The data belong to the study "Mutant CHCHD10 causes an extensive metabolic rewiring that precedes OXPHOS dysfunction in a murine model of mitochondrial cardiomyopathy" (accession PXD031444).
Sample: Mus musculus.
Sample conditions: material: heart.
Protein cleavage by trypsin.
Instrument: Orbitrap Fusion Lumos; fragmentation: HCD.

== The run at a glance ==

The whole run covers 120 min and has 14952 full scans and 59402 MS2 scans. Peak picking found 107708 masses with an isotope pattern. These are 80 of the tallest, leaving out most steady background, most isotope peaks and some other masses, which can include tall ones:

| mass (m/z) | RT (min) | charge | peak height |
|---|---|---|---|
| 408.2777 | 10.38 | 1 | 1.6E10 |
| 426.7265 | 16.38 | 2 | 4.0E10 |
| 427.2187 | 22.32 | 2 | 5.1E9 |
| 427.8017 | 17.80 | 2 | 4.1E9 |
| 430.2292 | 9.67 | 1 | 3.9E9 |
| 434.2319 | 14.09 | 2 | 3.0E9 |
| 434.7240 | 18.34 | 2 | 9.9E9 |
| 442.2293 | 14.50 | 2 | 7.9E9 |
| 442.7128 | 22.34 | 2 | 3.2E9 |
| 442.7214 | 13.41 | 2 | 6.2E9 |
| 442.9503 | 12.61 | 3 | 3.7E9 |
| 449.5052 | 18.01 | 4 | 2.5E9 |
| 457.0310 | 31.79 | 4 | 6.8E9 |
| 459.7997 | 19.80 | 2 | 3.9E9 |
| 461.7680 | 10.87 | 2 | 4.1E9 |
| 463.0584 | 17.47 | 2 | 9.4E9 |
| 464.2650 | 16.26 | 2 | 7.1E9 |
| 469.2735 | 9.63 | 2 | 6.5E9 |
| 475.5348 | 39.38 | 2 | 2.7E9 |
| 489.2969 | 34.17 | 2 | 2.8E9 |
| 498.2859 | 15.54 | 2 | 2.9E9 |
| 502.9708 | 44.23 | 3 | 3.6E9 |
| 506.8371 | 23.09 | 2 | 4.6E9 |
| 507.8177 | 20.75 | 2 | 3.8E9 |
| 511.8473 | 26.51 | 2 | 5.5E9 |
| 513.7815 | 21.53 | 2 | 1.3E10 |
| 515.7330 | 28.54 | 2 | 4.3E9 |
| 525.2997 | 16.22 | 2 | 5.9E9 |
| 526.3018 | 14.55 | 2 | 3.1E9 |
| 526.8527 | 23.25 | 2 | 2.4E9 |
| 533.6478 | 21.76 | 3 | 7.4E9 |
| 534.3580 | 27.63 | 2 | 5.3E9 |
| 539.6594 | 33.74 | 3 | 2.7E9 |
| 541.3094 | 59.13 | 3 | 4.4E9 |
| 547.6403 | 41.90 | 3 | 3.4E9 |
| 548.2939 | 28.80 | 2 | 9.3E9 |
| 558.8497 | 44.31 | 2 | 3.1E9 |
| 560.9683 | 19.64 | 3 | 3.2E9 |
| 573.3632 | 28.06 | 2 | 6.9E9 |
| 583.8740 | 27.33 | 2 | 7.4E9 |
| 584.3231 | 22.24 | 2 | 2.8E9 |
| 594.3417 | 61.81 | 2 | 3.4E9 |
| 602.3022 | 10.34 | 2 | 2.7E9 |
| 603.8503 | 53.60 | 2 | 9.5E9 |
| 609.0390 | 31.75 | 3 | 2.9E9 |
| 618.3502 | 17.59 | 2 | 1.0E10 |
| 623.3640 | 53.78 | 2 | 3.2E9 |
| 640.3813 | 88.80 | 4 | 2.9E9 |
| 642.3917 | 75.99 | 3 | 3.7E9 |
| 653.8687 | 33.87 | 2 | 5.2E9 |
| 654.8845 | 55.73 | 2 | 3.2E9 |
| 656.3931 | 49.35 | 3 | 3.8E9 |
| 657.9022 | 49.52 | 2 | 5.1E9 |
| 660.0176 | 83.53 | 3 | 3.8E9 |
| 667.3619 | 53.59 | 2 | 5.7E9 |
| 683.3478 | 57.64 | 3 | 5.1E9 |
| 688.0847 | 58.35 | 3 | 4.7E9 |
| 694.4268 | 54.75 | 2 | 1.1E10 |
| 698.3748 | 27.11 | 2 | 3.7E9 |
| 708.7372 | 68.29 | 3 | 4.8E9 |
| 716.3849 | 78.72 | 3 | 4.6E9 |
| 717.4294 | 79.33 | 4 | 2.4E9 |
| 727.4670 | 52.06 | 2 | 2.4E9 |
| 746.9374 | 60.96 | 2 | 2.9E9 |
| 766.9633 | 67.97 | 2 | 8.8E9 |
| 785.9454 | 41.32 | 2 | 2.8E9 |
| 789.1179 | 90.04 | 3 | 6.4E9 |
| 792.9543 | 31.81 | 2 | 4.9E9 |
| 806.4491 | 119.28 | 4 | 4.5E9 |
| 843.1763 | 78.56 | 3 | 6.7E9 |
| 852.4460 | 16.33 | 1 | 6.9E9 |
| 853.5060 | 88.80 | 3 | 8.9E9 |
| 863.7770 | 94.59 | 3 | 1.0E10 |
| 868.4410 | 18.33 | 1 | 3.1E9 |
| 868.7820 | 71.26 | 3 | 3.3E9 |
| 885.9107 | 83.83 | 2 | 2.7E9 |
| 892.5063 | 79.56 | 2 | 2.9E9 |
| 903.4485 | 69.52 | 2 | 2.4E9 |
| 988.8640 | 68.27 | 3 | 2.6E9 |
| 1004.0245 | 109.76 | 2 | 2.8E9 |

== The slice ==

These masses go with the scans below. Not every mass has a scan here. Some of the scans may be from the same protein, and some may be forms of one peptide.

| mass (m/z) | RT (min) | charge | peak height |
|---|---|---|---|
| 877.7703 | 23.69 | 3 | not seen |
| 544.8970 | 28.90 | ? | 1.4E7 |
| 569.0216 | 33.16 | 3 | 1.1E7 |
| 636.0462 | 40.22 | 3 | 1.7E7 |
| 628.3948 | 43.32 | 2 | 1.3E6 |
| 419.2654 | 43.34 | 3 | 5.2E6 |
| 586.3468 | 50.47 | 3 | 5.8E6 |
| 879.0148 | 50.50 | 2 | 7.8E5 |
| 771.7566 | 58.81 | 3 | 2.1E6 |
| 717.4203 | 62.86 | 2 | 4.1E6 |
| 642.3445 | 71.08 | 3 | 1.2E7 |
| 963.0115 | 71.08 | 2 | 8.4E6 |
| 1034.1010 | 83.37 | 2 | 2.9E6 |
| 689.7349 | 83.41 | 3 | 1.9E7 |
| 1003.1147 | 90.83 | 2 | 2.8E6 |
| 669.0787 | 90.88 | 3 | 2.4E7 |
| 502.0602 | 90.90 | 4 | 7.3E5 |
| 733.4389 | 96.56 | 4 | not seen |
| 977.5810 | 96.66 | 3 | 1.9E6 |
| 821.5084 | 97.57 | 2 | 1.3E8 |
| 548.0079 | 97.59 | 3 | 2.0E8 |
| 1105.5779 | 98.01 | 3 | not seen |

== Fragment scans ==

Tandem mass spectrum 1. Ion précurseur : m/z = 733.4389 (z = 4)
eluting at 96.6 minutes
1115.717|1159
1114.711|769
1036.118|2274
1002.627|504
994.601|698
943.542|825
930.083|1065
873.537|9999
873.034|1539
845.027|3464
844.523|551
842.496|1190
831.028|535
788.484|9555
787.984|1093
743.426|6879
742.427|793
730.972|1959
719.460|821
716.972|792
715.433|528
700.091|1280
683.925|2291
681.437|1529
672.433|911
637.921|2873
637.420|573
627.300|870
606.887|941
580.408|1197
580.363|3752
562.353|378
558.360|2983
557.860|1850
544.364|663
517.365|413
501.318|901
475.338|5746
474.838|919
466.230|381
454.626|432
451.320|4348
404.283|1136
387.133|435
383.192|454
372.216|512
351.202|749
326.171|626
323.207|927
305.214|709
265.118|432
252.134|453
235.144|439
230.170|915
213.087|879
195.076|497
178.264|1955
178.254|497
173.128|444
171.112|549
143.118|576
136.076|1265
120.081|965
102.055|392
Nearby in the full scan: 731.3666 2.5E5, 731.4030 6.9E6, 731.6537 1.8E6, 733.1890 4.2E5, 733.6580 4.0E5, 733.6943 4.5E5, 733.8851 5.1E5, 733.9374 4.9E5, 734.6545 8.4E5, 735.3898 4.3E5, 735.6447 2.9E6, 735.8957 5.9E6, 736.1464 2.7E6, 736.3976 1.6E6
Best candidate: (tmtpro)-VLK(tmtpro)PLDSVDLGLETVYEK(tmtpro)
Confidence: 99%
Identified fragments: 451.320 y1+, 580.363 y2+, 743.426 y3+, 372.216 y3++, 842.496 y4+, 943.542 y5+, 404.283 b1+, 517.365 b2+, 475.338 b3++, 580.408 b5++, 637.921 b6++, 681.437 b7++, 730.972 b8++, 788.484 b9++, 845.027 b10++, 873.537 b11++, 930.083 b12++, 994.601 b13++, 562.353 y2-H2O+, 672.433 b7-H2O++, 1036.118 b14-H2O++, 143.118 internal-LG-CO, 171.112 internal-LG, 326.171 internal-PLD, 627.300 internal-PLDSVD, 102.055 immonium E, 136.076 immonium Y, 305.214 whole tag

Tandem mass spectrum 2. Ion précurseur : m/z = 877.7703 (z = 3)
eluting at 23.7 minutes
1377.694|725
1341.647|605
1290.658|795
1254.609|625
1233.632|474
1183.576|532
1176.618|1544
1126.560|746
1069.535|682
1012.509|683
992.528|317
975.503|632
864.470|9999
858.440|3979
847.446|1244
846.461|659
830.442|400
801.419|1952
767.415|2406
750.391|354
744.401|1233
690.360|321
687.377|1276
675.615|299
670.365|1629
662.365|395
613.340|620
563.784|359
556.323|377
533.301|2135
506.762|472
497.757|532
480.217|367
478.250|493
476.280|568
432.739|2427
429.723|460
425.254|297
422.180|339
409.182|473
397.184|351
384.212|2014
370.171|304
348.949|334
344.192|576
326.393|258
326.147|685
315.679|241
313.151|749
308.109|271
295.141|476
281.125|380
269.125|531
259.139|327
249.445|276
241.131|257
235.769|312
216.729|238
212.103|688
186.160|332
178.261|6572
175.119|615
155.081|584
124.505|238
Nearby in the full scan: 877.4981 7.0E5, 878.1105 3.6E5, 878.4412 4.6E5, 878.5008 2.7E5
Best candidate: (tmtpro)-GGGGPGGGGPGGGGASGGPSQPPGGGGPGIR
Confidence: 99%
Identified fragments: 175.119 y1+, 556.323 y6+, 613.340 y7+, 670.365 y8+, 767.415 y9+, 384.212 y9++, 864.470 y10+, 432.739 y10++, 992.528 y11+, 1176.618 y13+, 1233.632 y14+, 1290.658 y15+, 1377.694 y16+, 476.280 b3+, 533.301 b4+, 687.377 b6+, 744.401 b7+, 801.419 b8+, 858.440 b9+, 1012.509 b11+, 1069.535 b12+, 1126.560 b13+, 1183.576 b14+, 1254.609 b15+, 1341.647 b16+, 425.254 y4-NH3+, 750.391 y9-NH3+, 847.446 y10-NH3+, 975.503 y11-NH3+, 830.442 a9+, 155.081 internal-GP, 212.103 internal-GGP, 269.125 internal-GGGP, 295.141 internal-PSQ-H2O, 313.151 internal-PSQ, 326.147 internal-PGGGG, 370.171 internal-GPSQ, 397.184 internal-PGGGGA

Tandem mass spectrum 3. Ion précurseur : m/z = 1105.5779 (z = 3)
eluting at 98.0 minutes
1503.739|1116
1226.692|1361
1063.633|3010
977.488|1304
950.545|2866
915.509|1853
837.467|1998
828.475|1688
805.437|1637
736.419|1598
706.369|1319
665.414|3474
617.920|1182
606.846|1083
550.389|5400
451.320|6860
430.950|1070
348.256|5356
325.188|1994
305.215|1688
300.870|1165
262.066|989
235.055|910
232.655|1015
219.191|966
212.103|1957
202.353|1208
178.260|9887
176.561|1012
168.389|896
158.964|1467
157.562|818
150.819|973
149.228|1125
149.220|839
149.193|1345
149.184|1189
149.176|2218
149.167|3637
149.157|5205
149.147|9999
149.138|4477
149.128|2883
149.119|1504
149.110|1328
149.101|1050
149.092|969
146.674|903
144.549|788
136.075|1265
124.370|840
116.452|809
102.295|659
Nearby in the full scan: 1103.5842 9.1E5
Best candidate: TSDK(tmtpro)TILYSVANTLVNC(cam)TNSYDVK(tmtpro)
Confidence: 90%
Identified fragments: 451.320 y1+, 550.389 y2+, 665.414 y3+, 828.475 y4+, 915.509 y5+, 1503.739 y10+, 736.419 b4+, 837.467 b5+, 950.545 b6+, 1063.633 b7+, 1226.692 b8+, 136.075 immonium Y, 305.215 whole tag

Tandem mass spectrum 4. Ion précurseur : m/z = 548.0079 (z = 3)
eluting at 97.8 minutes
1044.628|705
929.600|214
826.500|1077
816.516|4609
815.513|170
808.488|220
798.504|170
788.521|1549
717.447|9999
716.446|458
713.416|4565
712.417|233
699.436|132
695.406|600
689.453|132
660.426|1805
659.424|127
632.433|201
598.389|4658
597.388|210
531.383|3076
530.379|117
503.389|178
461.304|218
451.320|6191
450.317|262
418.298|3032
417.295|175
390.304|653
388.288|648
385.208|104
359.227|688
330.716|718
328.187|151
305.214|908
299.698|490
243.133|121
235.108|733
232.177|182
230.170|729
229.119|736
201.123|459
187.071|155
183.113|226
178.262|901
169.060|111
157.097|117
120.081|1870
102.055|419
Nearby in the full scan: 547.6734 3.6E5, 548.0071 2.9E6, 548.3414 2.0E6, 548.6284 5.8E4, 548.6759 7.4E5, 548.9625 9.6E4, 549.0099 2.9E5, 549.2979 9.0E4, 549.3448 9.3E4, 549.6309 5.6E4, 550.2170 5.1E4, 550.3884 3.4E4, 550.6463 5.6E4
Best candidate: (tmtpro)-LIEGVLDFK(tmtpro)
Confidence: 99%
Identified fragments: 451.320 y1+, 598.389 y2+, 299.698 y2++, 713.416 y3+, 826.500 y4+, 418.298 b1+, 531.383 b2+, 660.426 b3+, 717.447 b4+, 816.516 b5+, 929.600 b6+, 1044.628 b7+, 695.406 y3-H2O+, 808.488 y4-H2O+, 699.436 b4-H2O+, 798.504 b5-H2O+, 390.304 a1+, 503.389 a2+, 632.433 a3+, 689.453 a4+, 788.521 a5+, 157.097 internal-GV, 169.060 internal-EG-H2O, 187.071 internal-EG, 201.123 internal-LD-CO, 229.119 internal-LD, 243.133 internal-IE, 328.187 internal-VLD, 385.208 internal-GVLD, 102.055 immonium E, 120.081 immonium F, 305.214 whole tag

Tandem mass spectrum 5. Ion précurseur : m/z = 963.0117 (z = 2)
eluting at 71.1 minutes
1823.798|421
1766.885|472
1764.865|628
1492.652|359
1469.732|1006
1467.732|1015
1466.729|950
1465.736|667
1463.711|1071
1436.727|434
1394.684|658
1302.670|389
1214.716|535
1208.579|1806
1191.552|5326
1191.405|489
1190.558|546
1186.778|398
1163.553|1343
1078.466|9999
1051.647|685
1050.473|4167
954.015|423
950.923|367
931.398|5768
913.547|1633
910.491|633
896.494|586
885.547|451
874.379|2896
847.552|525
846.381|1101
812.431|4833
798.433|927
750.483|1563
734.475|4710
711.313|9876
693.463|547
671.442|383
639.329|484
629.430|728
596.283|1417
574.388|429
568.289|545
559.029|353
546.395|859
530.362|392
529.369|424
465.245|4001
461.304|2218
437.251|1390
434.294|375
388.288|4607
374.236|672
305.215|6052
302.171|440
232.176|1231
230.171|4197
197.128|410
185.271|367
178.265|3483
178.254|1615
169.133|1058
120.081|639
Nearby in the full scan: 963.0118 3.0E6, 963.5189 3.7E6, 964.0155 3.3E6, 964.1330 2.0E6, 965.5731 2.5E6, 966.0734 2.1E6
Best candidate: (tmtpro)-C(cam)MDYGFIK(tmtpro)PVS
Confidence: 99%
Identified fragments: 302.171 y3+, 734.475 y4+, 847.552 y5+, 1051.647 y7+, 1214.716 y8+, 465.245 b1+, 596.283 b2+, 711.313 b3+, 874.379 b4+, 931.398 b5+, 1078.466 b6+, 1191.552 b7+, 812.431 b8++, 910.491 b10++, 437.251 a1+, 568.289 a2+, 846.381 a4+, 1050.473 a6+, 1163.553 a7+, 954.015 p-H2O++, 169.133 internal-PV-CO, 197.128 internal-PV, 530.362 internal-K(tmtpro)P, 546.395 internal-IK(tmtpro), 629.430 internal-K(tmtpro)PV, 693.463 internal-FIK(tmtpro), 750.483 internal-GFIK(tmtpro), 120.081 immonium F, 305.215 whole tag

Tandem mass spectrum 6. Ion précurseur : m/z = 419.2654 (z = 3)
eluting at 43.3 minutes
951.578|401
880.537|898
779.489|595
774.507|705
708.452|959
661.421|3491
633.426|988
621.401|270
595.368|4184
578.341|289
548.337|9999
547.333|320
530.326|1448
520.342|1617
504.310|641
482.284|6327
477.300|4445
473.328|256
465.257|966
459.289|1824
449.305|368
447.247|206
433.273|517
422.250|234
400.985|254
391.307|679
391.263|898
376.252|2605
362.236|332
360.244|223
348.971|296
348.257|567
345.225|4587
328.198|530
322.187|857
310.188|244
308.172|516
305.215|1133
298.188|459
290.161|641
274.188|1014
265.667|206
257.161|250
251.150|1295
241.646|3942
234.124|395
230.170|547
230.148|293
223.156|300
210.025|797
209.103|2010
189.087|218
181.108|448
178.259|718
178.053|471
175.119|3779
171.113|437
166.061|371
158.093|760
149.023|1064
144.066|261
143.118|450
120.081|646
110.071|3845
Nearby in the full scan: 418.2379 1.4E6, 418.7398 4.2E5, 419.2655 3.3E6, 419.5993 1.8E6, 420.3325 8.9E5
Best candidate: (tmtpro)-ATAILHAVR
Confidence: 99%
Identified fragments: 175.119 y1+, 274.188 y2+, 345.225 y3+, 482.284 y4+, 241.646 y4++, 595.368 y5+, 298.188 y5++, 708.452 y6+, 779.489 y7+, 880.537 y8+, 376.252 b1+, 477.300 b2+, 548.337 b3+, 661.421 b4+, 774.507 b5+, 158.093 y1-NH3+, 257.161 y2-NH3+, 328.198 y3-NH3+, 465.257 y4-NH3+, 578.341 y5-NH3+, 459.289 b2-H2O+, 530.326 b3-H2O+, 348.257 a1+, 449.305 a2+, 520.342 a3+, 633.426 a4+, 143.118 internal-AV-CO, 171.113 internal-AV, 181.108 internal-HA-CO, 209.103 internal-HA, 223.156 internal-LH-CO, 251.150 internal-LH, 308.172 internal-HAV, 322.187 internal-LHA, 110.071 immonium H, 305.215 whole tag

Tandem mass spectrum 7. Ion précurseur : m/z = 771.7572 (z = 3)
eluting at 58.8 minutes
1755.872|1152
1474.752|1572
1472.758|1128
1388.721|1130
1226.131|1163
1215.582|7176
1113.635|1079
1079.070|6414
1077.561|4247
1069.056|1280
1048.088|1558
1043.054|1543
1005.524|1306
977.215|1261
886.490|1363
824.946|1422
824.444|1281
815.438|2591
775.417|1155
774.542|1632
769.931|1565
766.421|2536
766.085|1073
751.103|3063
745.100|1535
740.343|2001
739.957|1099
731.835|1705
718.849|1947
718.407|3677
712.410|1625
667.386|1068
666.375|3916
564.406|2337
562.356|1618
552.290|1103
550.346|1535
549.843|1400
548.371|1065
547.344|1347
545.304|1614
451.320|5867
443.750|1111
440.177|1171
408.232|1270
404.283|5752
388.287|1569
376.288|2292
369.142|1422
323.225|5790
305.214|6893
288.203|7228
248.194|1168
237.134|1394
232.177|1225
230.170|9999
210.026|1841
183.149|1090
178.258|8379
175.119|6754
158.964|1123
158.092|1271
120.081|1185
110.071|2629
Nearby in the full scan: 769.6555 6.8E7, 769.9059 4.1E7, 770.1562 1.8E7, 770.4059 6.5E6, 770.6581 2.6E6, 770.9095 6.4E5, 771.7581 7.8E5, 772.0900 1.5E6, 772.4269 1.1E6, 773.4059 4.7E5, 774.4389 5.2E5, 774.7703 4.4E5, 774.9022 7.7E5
Best candidate: no reliable match

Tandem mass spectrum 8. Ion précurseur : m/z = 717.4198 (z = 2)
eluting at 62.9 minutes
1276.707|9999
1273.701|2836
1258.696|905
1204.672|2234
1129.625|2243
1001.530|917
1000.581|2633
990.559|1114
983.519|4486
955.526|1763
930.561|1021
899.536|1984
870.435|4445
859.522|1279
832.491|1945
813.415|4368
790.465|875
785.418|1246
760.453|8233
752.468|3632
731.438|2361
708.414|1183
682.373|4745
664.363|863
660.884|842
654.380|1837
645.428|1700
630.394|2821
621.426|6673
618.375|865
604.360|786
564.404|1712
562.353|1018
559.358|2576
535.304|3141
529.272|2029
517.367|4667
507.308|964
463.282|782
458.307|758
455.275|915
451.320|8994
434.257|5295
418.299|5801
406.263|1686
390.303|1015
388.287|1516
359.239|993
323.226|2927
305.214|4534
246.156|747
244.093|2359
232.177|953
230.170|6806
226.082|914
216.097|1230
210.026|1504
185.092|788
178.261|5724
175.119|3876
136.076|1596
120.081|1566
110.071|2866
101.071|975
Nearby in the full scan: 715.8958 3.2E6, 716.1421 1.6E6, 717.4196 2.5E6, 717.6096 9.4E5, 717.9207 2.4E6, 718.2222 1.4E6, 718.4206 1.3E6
Best candidate: (tmtpro)-ETFMGLK(tmtpro)
Confidence: 99%
Identified fragments: 451.320 y1+, 564.404 y2+, 621.426 y3+, 752.468 y4+, 899.536 y5+, 1000.581 y6+, 434.257 b1+, 535.304 b2+, 682.373 b3+, 813.415 b4+, 870.435 b5+, 983.519 b6+, 664.363 b3-H2O+, 406.263 a1+, 507.308 a2+, 654.380 a3+, 785.418 a4+, 955.526 a6+, 708.414 p-H2O++, 120.081 immonium F, 305.214 whole tag

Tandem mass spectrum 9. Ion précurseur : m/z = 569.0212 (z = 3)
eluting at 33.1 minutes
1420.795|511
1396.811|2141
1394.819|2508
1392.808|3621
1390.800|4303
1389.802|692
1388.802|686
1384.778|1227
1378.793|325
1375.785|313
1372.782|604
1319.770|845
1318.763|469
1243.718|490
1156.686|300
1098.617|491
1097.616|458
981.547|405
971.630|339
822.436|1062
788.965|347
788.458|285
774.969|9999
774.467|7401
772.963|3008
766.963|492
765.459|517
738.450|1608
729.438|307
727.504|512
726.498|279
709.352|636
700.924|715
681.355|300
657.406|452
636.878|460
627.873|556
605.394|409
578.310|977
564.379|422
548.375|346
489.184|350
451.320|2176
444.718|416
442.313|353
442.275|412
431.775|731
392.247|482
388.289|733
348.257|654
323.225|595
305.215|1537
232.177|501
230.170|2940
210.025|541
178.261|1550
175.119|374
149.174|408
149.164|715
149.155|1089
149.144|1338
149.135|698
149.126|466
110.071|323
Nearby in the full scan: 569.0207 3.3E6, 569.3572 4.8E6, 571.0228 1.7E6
Best candidate: (tmtpro)-SGEMIK(tmtpro)K(tmtpro)
Confidence: 90%
Identified fragments: 451.320 y1+, 442.313 y2++, 564.379 y4++, 657.406 y6++, 392.247 b1+, 578.310 b3+, 709.352 b4+, 822.436 b5+, 627.873 b6++, 681.355 a4+, 305.215 whole tag

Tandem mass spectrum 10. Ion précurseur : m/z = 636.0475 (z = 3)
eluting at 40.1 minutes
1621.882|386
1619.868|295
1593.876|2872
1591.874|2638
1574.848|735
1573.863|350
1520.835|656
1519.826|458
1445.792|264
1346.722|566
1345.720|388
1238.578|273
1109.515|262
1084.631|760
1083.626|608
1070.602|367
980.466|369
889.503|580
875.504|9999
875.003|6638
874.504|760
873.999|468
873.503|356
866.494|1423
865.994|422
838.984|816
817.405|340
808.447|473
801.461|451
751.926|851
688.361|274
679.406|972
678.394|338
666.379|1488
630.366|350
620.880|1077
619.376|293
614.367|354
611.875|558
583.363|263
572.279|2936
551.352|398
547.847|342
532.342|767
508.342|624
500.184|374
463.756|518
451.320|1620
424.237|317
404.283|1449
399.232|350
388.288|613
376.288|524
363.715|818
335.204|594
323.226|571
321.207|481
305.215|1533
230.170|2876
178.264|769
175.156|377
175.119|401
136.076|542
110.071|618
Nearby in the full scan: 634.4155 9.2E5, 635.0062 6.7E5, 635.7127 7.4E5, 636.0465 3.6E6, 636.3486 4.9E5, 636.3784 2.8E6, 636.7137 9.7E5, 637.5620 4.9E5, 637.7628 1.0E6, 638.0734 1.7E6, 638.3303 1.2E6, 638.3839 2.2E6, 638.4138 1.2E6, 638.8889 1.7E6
Best candidate: (tmtpro)-VFDK(tmtpro)EGNGK(tmtpro)
Confidence: 99%
Identified fragments: 451.320 y1+, 508.342 y2+, 679.406 y4+, 808.447 y5+, 620.880 y6++, 678.394 y7++, 751.926 y8++, 404.283 b1+, 551.352 b2+, 666.379 b3+, 614.367 b5++, 611.875 y6-H2O++, 376.288 a1+, 630.366 p-NH3+++, 305.215 whole tag

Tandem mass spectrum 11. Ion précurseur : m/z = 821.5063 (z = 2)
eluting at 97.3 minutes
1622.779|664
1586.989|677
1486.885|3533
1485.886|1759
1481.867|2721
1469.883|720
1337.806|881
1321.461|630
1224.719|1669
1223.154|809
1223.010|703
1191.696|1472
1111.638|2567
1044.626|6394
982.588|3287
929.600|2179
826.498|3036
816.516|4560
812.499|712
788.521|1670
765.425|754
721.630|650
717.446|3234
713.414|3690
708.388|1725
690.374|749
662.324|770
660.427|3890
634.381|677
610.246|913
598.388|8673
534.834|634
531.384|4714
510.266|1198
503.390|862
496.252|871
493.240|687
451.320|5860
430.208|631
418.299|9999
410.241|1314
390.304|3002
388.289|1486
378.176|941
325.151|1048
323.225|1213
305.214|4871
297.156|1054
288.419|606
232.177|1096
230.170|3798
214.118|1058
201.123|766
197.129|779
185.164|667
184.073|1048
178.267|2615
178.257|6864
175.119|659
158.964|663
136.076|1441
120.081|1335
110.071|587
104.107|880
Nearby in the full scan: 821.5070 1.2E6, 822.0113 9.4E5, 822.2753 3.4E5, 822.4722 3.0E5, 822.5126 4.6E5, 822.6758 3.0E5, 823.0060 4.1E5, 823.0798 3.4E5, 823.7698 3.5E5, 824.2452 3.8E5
Same neutral mass as scan 4, in a different charge state. Recurring here: scan 4's b4+, b5+, b6+, b7+, y1+, y2+, y3+ and y4+.
Best candidate: (tmtpro)-LIEGVLDFK(tmtpro)
Confidence: 99%
Identified fragments: 451.320 y1+, 598.388 y2+, 713.414 y3+, 826.498 y4+, 982.588 y6+, 1111.638 y7+, 1224.719 y8+, 418.299 b1+, 531.384 b2+, 660.427 b3+, 717.446 b4+, 816.516 b5+, 929.600 b6+, 1044.626 b7+, 1191.696 b8+, 390.304 a1+, 503.390 a2+, 788.521 a5+, 812.499 p-H2O++, 120.081 immonium F, 305.214 whole tag

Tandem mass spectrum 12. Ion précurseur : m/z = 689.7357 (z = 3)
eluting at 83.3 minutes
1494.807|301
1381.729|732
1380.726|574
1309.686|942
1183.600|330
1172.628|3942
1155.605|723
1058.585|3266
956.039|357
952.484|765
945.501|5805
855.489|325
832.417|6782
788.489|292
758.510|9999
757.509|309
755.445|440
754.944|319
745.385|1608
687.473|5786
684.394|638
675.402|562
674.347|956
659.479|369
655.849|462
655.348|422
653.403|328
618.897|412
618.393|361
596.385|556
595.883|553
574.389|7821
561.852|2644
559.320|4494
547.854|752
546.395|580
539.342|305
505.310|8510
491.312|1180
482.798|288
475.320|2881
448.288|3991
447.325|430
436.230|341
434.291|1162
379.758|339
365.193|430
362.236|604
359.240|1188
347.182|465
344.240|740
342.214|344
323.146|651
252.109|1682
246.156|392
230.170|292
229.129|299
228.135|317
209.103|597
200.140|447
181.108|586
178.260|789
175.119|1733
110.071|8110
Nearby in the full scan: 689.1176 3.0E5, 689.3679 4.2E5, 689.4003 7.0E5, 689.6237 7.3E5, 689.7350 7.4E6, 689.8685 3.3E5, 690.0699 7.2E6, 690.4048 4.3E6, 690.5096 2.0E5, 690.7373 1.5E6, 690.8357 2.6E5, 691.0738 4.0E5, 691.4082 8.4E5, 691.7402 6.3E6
Best candidate: (tmtpro)-GLVIAHNLLSADAELAR
Confidence: 99%
Identified fragments: 175.119 y1+, 246.156 y2+, 359.240 y3+, 559.320 y5+, 674.347 y6+, 745.385 y7+, 832.417 y8+, 945.501 y9+, 1058.585 y10+, 1172.628 y11+, 1309.686 y12+, 655.348 y12++, 1380.726 y13+, 362.236 b1+, 475.320 b2+, 574.389 b3+, 687.473 b4+, 758.510 b5+, 448.288 b6++, 505.310 b7++, 561.852 b8++, 618.393 b9++, 754.944 b12++, 229.129 y2-NH3+, 342.214 y3-NH3+, 1155.605 y11-NH3+, 653.403 b10-NH3++, 447.325 a2+, 546.395 a3+, 659.479 a4+, 181.108 internal-AH-CO, 200.140 internal-NL-CO, 209.103 internal-AH, 228.135 internal-NL, 252.109 internal-HN, 323.146 internal-AHN, 365.193 internal-HNL, 436.230 internal-IAHN, 110.071 immonium H, 618.897 b9++ isotope, 655.849 y12++ isotope, 755.445 b12++ isotope, 1381.729 y13+ isotope

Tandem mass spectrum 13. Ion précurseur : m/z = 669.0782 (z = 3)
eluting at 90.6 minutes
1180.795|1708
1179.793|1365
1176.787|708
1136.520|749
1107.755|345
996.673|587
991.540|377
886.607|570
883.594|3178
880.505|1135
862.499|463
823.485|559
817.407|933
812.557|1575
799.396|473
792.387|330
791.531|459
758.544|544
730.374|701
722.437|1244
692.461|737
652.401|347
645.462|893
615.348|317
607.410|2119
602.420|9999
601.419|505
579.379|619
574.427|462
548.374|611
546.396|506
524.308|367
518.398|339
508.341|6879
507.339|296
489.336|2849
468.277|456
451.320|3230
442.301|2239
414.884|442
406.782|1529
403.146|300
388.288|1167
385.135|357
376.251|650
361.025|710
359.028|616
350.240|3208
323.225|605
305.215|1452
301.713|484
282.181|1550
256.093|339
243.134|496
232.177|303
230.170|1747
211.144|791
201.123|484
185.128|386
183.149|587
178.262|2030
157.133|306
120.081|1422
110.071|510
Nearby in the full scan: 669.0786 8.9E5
Best candidate: (tmtpro)-ALIPLALEGTDVGK(tmtpro)
Confidence: 99%
Identified fragments: 451.320 y1+, 508.341 y2+, 607.410 y3+, 722.437 y4+, 823.485 y5+, 880.505 y6+, 376.251 b1+, 489.336 b2+, 602.420 b3+, 812.557 b5+, 883.594 b6+, 996.673 b7+, 862.499 y6-H2O+, 991.540 y7-H2O+, 574.427 a3+, 157.133 internal-LA-CO, 183.149 internal-IP-CO, 185.128 internal-LA, 211.144 internal-IP, 243.134 internal-LE, 282.181 internal-PLA, 403.146 internal-EGTD, 524.308 internal-PLALE, 305.215 whole tag

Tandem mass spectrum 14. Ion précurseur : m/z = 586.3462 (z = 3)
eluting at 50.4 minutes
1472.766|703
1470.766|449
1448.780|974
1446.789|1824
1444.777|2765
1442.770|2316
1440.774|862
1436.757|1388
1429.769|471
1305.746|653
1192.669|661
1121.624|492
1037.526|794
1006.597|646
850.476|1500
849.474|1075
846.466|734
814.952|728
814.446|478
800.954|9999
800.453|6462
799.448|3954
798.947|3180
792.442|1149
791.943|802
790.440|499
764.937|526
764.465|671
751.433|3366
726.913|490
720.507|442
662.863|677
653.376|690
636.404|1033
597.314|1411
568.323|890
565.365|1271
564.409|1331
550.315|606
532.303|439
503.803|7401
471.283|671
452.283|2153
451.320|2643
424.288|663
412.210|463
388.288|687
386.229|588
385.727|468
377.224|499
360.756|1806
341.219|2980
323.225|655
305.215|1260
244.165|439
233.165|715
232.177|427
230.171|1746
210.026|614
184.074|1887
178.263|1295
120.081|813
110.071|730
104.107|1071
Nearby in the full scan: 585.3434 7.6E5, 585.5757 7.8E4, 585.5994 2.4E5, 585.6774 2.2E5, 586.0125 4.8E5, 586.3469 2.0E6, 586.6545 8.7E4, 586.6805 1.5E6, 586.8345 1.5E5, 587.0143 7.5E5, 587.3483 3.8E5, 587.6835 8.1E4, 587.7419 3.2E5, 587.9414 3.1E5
Best candidate: (tmtpro)-FLADGNDRLK(tmtpro)
Confidence: 99%
Identified fragments: 451.320 y1+, 564.409 y2+, 720.507 y3+, 360.756 y3++, 1006.597 y6+, 503.803 y6++, 1121.624 y7+, 1192.669 y8+, 1305.746 y9+, 653.376 y9++, 452.283 b1+, 565.365 b2+, 636.404 b3+, 751.433 b4+, 1037.526 b7+, 597.314 b8++, 790.440 b5-H2O+, 424.288 a1+, 120.081 immonium F, 305.215 whole tag

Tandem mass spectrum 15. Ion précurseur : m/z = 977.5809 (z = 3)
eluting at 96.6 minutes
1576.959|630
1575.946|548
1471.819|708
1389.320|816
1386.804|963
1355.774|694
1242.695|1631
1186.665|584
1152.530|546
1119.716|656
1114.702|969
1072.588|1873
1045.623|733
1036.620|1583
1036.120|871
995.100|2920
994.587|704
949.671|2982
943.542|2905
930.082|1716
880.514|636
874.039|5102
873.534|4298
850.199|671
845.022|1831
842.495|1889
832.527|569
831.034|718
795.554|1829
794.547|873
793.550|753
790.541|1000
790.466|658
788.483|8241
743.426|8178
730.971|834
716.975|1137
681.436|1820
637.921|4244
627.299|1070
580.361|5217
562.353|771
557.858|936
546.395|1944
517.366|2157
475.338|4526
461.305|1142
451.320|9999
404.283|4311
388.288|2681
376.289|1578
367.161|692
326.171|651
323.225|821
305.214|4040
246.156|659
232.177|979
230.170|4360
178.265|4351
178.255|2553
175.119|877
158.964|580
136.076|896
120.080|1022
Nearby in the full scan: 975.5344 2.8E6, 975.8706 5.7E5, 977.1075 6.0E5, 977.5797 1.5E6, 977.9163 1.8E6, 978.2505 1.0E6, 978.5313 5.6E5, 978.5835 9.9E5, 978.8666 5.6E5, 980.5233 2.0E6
The same neutral mass as scan 1, in a different charge state and at about the same time. The peaks in common include that scan's b10++, b11++, b12++, y1+, y2+, y3+, y4+ and y5+.
Best candidate: (tmtpro)-VLK(tmtpro)PLDSVDLGLETVYEK(tmtpro)
Confidence: 99%
Identified fragments: 451.320 y1+, 580.361 y2+, 743.426 y3+, 842.495 y4+, 943.542 y5+, 1072.588 y6+, 1242.695 y8+, 1355.774 y9+, 404.283 b1+, 517.366 b2+, 949.671 b3+, 475.338 b3++, 637.921 b6++, 681.436 b7++, 730.971 b8++, 788.483 b9++, 845.022 b10++, 873.534 b11++, 930.082 b12++, 562.353 y2-H2O+, 1036.120 b14-H2O++, 1036.620 b14-NH3++, 376.289 a1+, 326.171 internal-PLD, 546.395 internal-LK(tmtpro), 627.299 internal-PLDSVD, 136.076 immonium Y, 305.214 whole tag, 874.039 b11++ isotope

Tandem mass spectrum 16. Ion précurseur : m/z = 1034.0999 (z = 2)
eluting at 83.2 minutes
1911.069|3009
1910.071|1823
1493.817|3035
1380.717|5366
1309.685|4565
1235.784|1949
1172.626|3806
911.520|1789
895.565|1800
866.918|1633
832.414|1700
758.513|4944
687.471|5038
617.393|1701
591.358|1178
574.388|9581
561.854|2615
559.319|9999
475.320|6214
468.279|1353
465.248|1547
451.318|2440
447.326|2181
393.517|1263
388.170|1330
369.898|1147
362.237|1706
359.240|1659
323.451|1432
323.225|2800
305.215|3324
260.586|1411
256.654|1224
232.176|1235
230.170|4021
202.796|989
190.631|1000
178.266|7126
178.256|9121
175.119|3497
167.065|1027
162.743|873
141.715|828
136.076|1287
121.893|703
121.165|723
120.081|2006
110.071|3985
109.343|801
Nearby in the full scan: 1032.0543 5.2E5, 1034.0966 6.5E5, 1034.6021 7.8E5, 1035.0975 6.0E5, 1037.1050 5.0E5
The same neutral mass as scan 12, in a different charge state and at about the same time. The peaks in common include that scan's b8++, y1+, y3+, y5+, y8+, y11+, y12+ and y13+.
Best candidate: (tmtpro)-GLVIAHNLLSADAELAR
Confidence: 99%
Identified fragments: 175.119 y1+, 359.240 y3+, 559.319 y5+, 832.414 y8+, 1172.626 y11+, 1309.685 y12+, 1380.717 y13+, 1493.817 y14+, 362.237 b1+, 475.320 b2+, 574.388 b3+, 687.471 b4+, 758.513 b5+, 895.565 b6+, 561.854 b8++, 1235.784 b9+, 911.520 b15++, 447.326 a2+, 110.071 immonium H, 305.215 whole tag

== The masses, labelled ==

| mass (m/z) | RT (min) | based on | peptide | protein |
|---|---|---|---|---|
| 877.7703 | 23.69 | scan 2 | (tmtpro)-GGGGPGGGGPGGGGASGGPSQPPGGGGPGIR | Khsrp |
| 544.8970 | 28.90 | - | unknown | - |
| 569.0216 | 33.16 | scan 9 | (tmtpro)-SGEMIK(tmtpro)K(tmtpro) | Khsrp |
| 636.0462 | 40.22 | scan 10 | (tmtpro)-VFDK(tmtpro)EGNGK(tmtpro) | Myl6b |
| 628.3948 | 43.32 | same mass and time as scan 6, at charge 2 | (tmtpro)-ATAILHAVR | Unc45b |
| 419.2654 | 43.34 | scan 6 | (tmtpro)-ATAILHAVR | Unc45b |
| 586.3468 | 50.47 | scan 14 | (tmtpro)-FLADGNDRLK(tmtpro) | Unc45b |
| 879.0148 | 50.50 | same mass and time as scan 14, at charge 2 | (tmtpro)-FLADGNDRLK(tmtpro) | Unc45b |
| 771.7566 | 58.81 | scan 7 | unknown | - |
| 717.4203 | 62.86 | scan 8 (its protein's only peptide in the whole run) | (tmtpro)-ETFMGLK(tmtpro) | Casp3 (rests on one peptide) |
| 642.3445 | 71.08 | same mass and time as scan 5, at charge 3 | (tmtpro)-C(cam)MDYGFIK(tmtpro)PVS | Unc45b |
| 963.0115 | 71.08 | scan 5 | (tmtpro)-C(cam)MDYGFIK(tmtpro)PVS | Unc45b |
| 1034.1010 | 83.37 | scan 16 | (tmtpro)-GLVIAHNLLSADAELAR | Unc45b |
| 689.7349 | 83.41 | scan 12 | (tmtpro)-GLVIAHNLLSADAELAR | Unc45b |
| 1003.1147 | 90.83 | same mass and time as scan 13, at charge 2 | (tmtpro)-ALIPLALEGTDVGK(tmtpro) | Unc45b |
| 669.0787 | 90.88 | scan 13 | (tmtpro)-ALIPLALEGTDVGK(tmtpro) | Unc45b |
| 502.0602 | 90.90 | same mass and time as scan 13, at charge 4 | (tmtpro)-ALIPLALEGTDVGK(tmtpro) | Unc45b |
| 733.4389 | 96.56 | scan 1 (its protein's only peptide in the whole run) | (tmtpro)-VLK(tmtpro)PLDSVDLGLETVYEK(tmtpro) | Mul1 (rests on one peptide) |
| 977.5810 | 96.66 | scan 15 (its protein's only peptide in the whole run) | (tmtpro)-VLK(tmtpro)PLDSVDLGLETVYEK(tmtpro) | Mul1 (rests on one peptide) |
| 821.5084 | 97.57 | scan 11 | (tmtpro)-LIEGVLDFK(tmtpro) | Crat |
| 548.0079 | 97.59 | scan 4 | (tmtpro)-LIEGVLDFK(tmtpro) | Crat |
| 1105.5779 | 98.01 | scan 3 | TSDK(tmtpro)TILYSVANTLVNC(cam)TNSYDVK(tmtpro) | Unc45b |

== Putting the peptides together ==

- Scans 2 and 9: 2 peptides of Far upstream element-binding protein 2 (Khsrp, Q3U0V1). These scans cover residues 41-71 and 342-348 of its 748 residues.
- Scans 3, 5, 6, 12, 13, 14 and 16: 6 peptides of Protein unc-45 homolog B (Unc45b, Q8CGY6). These scans cover residues 214-222, 566-589, 678-691, 798-807, 868-884 and 921-931 of its 931 residues.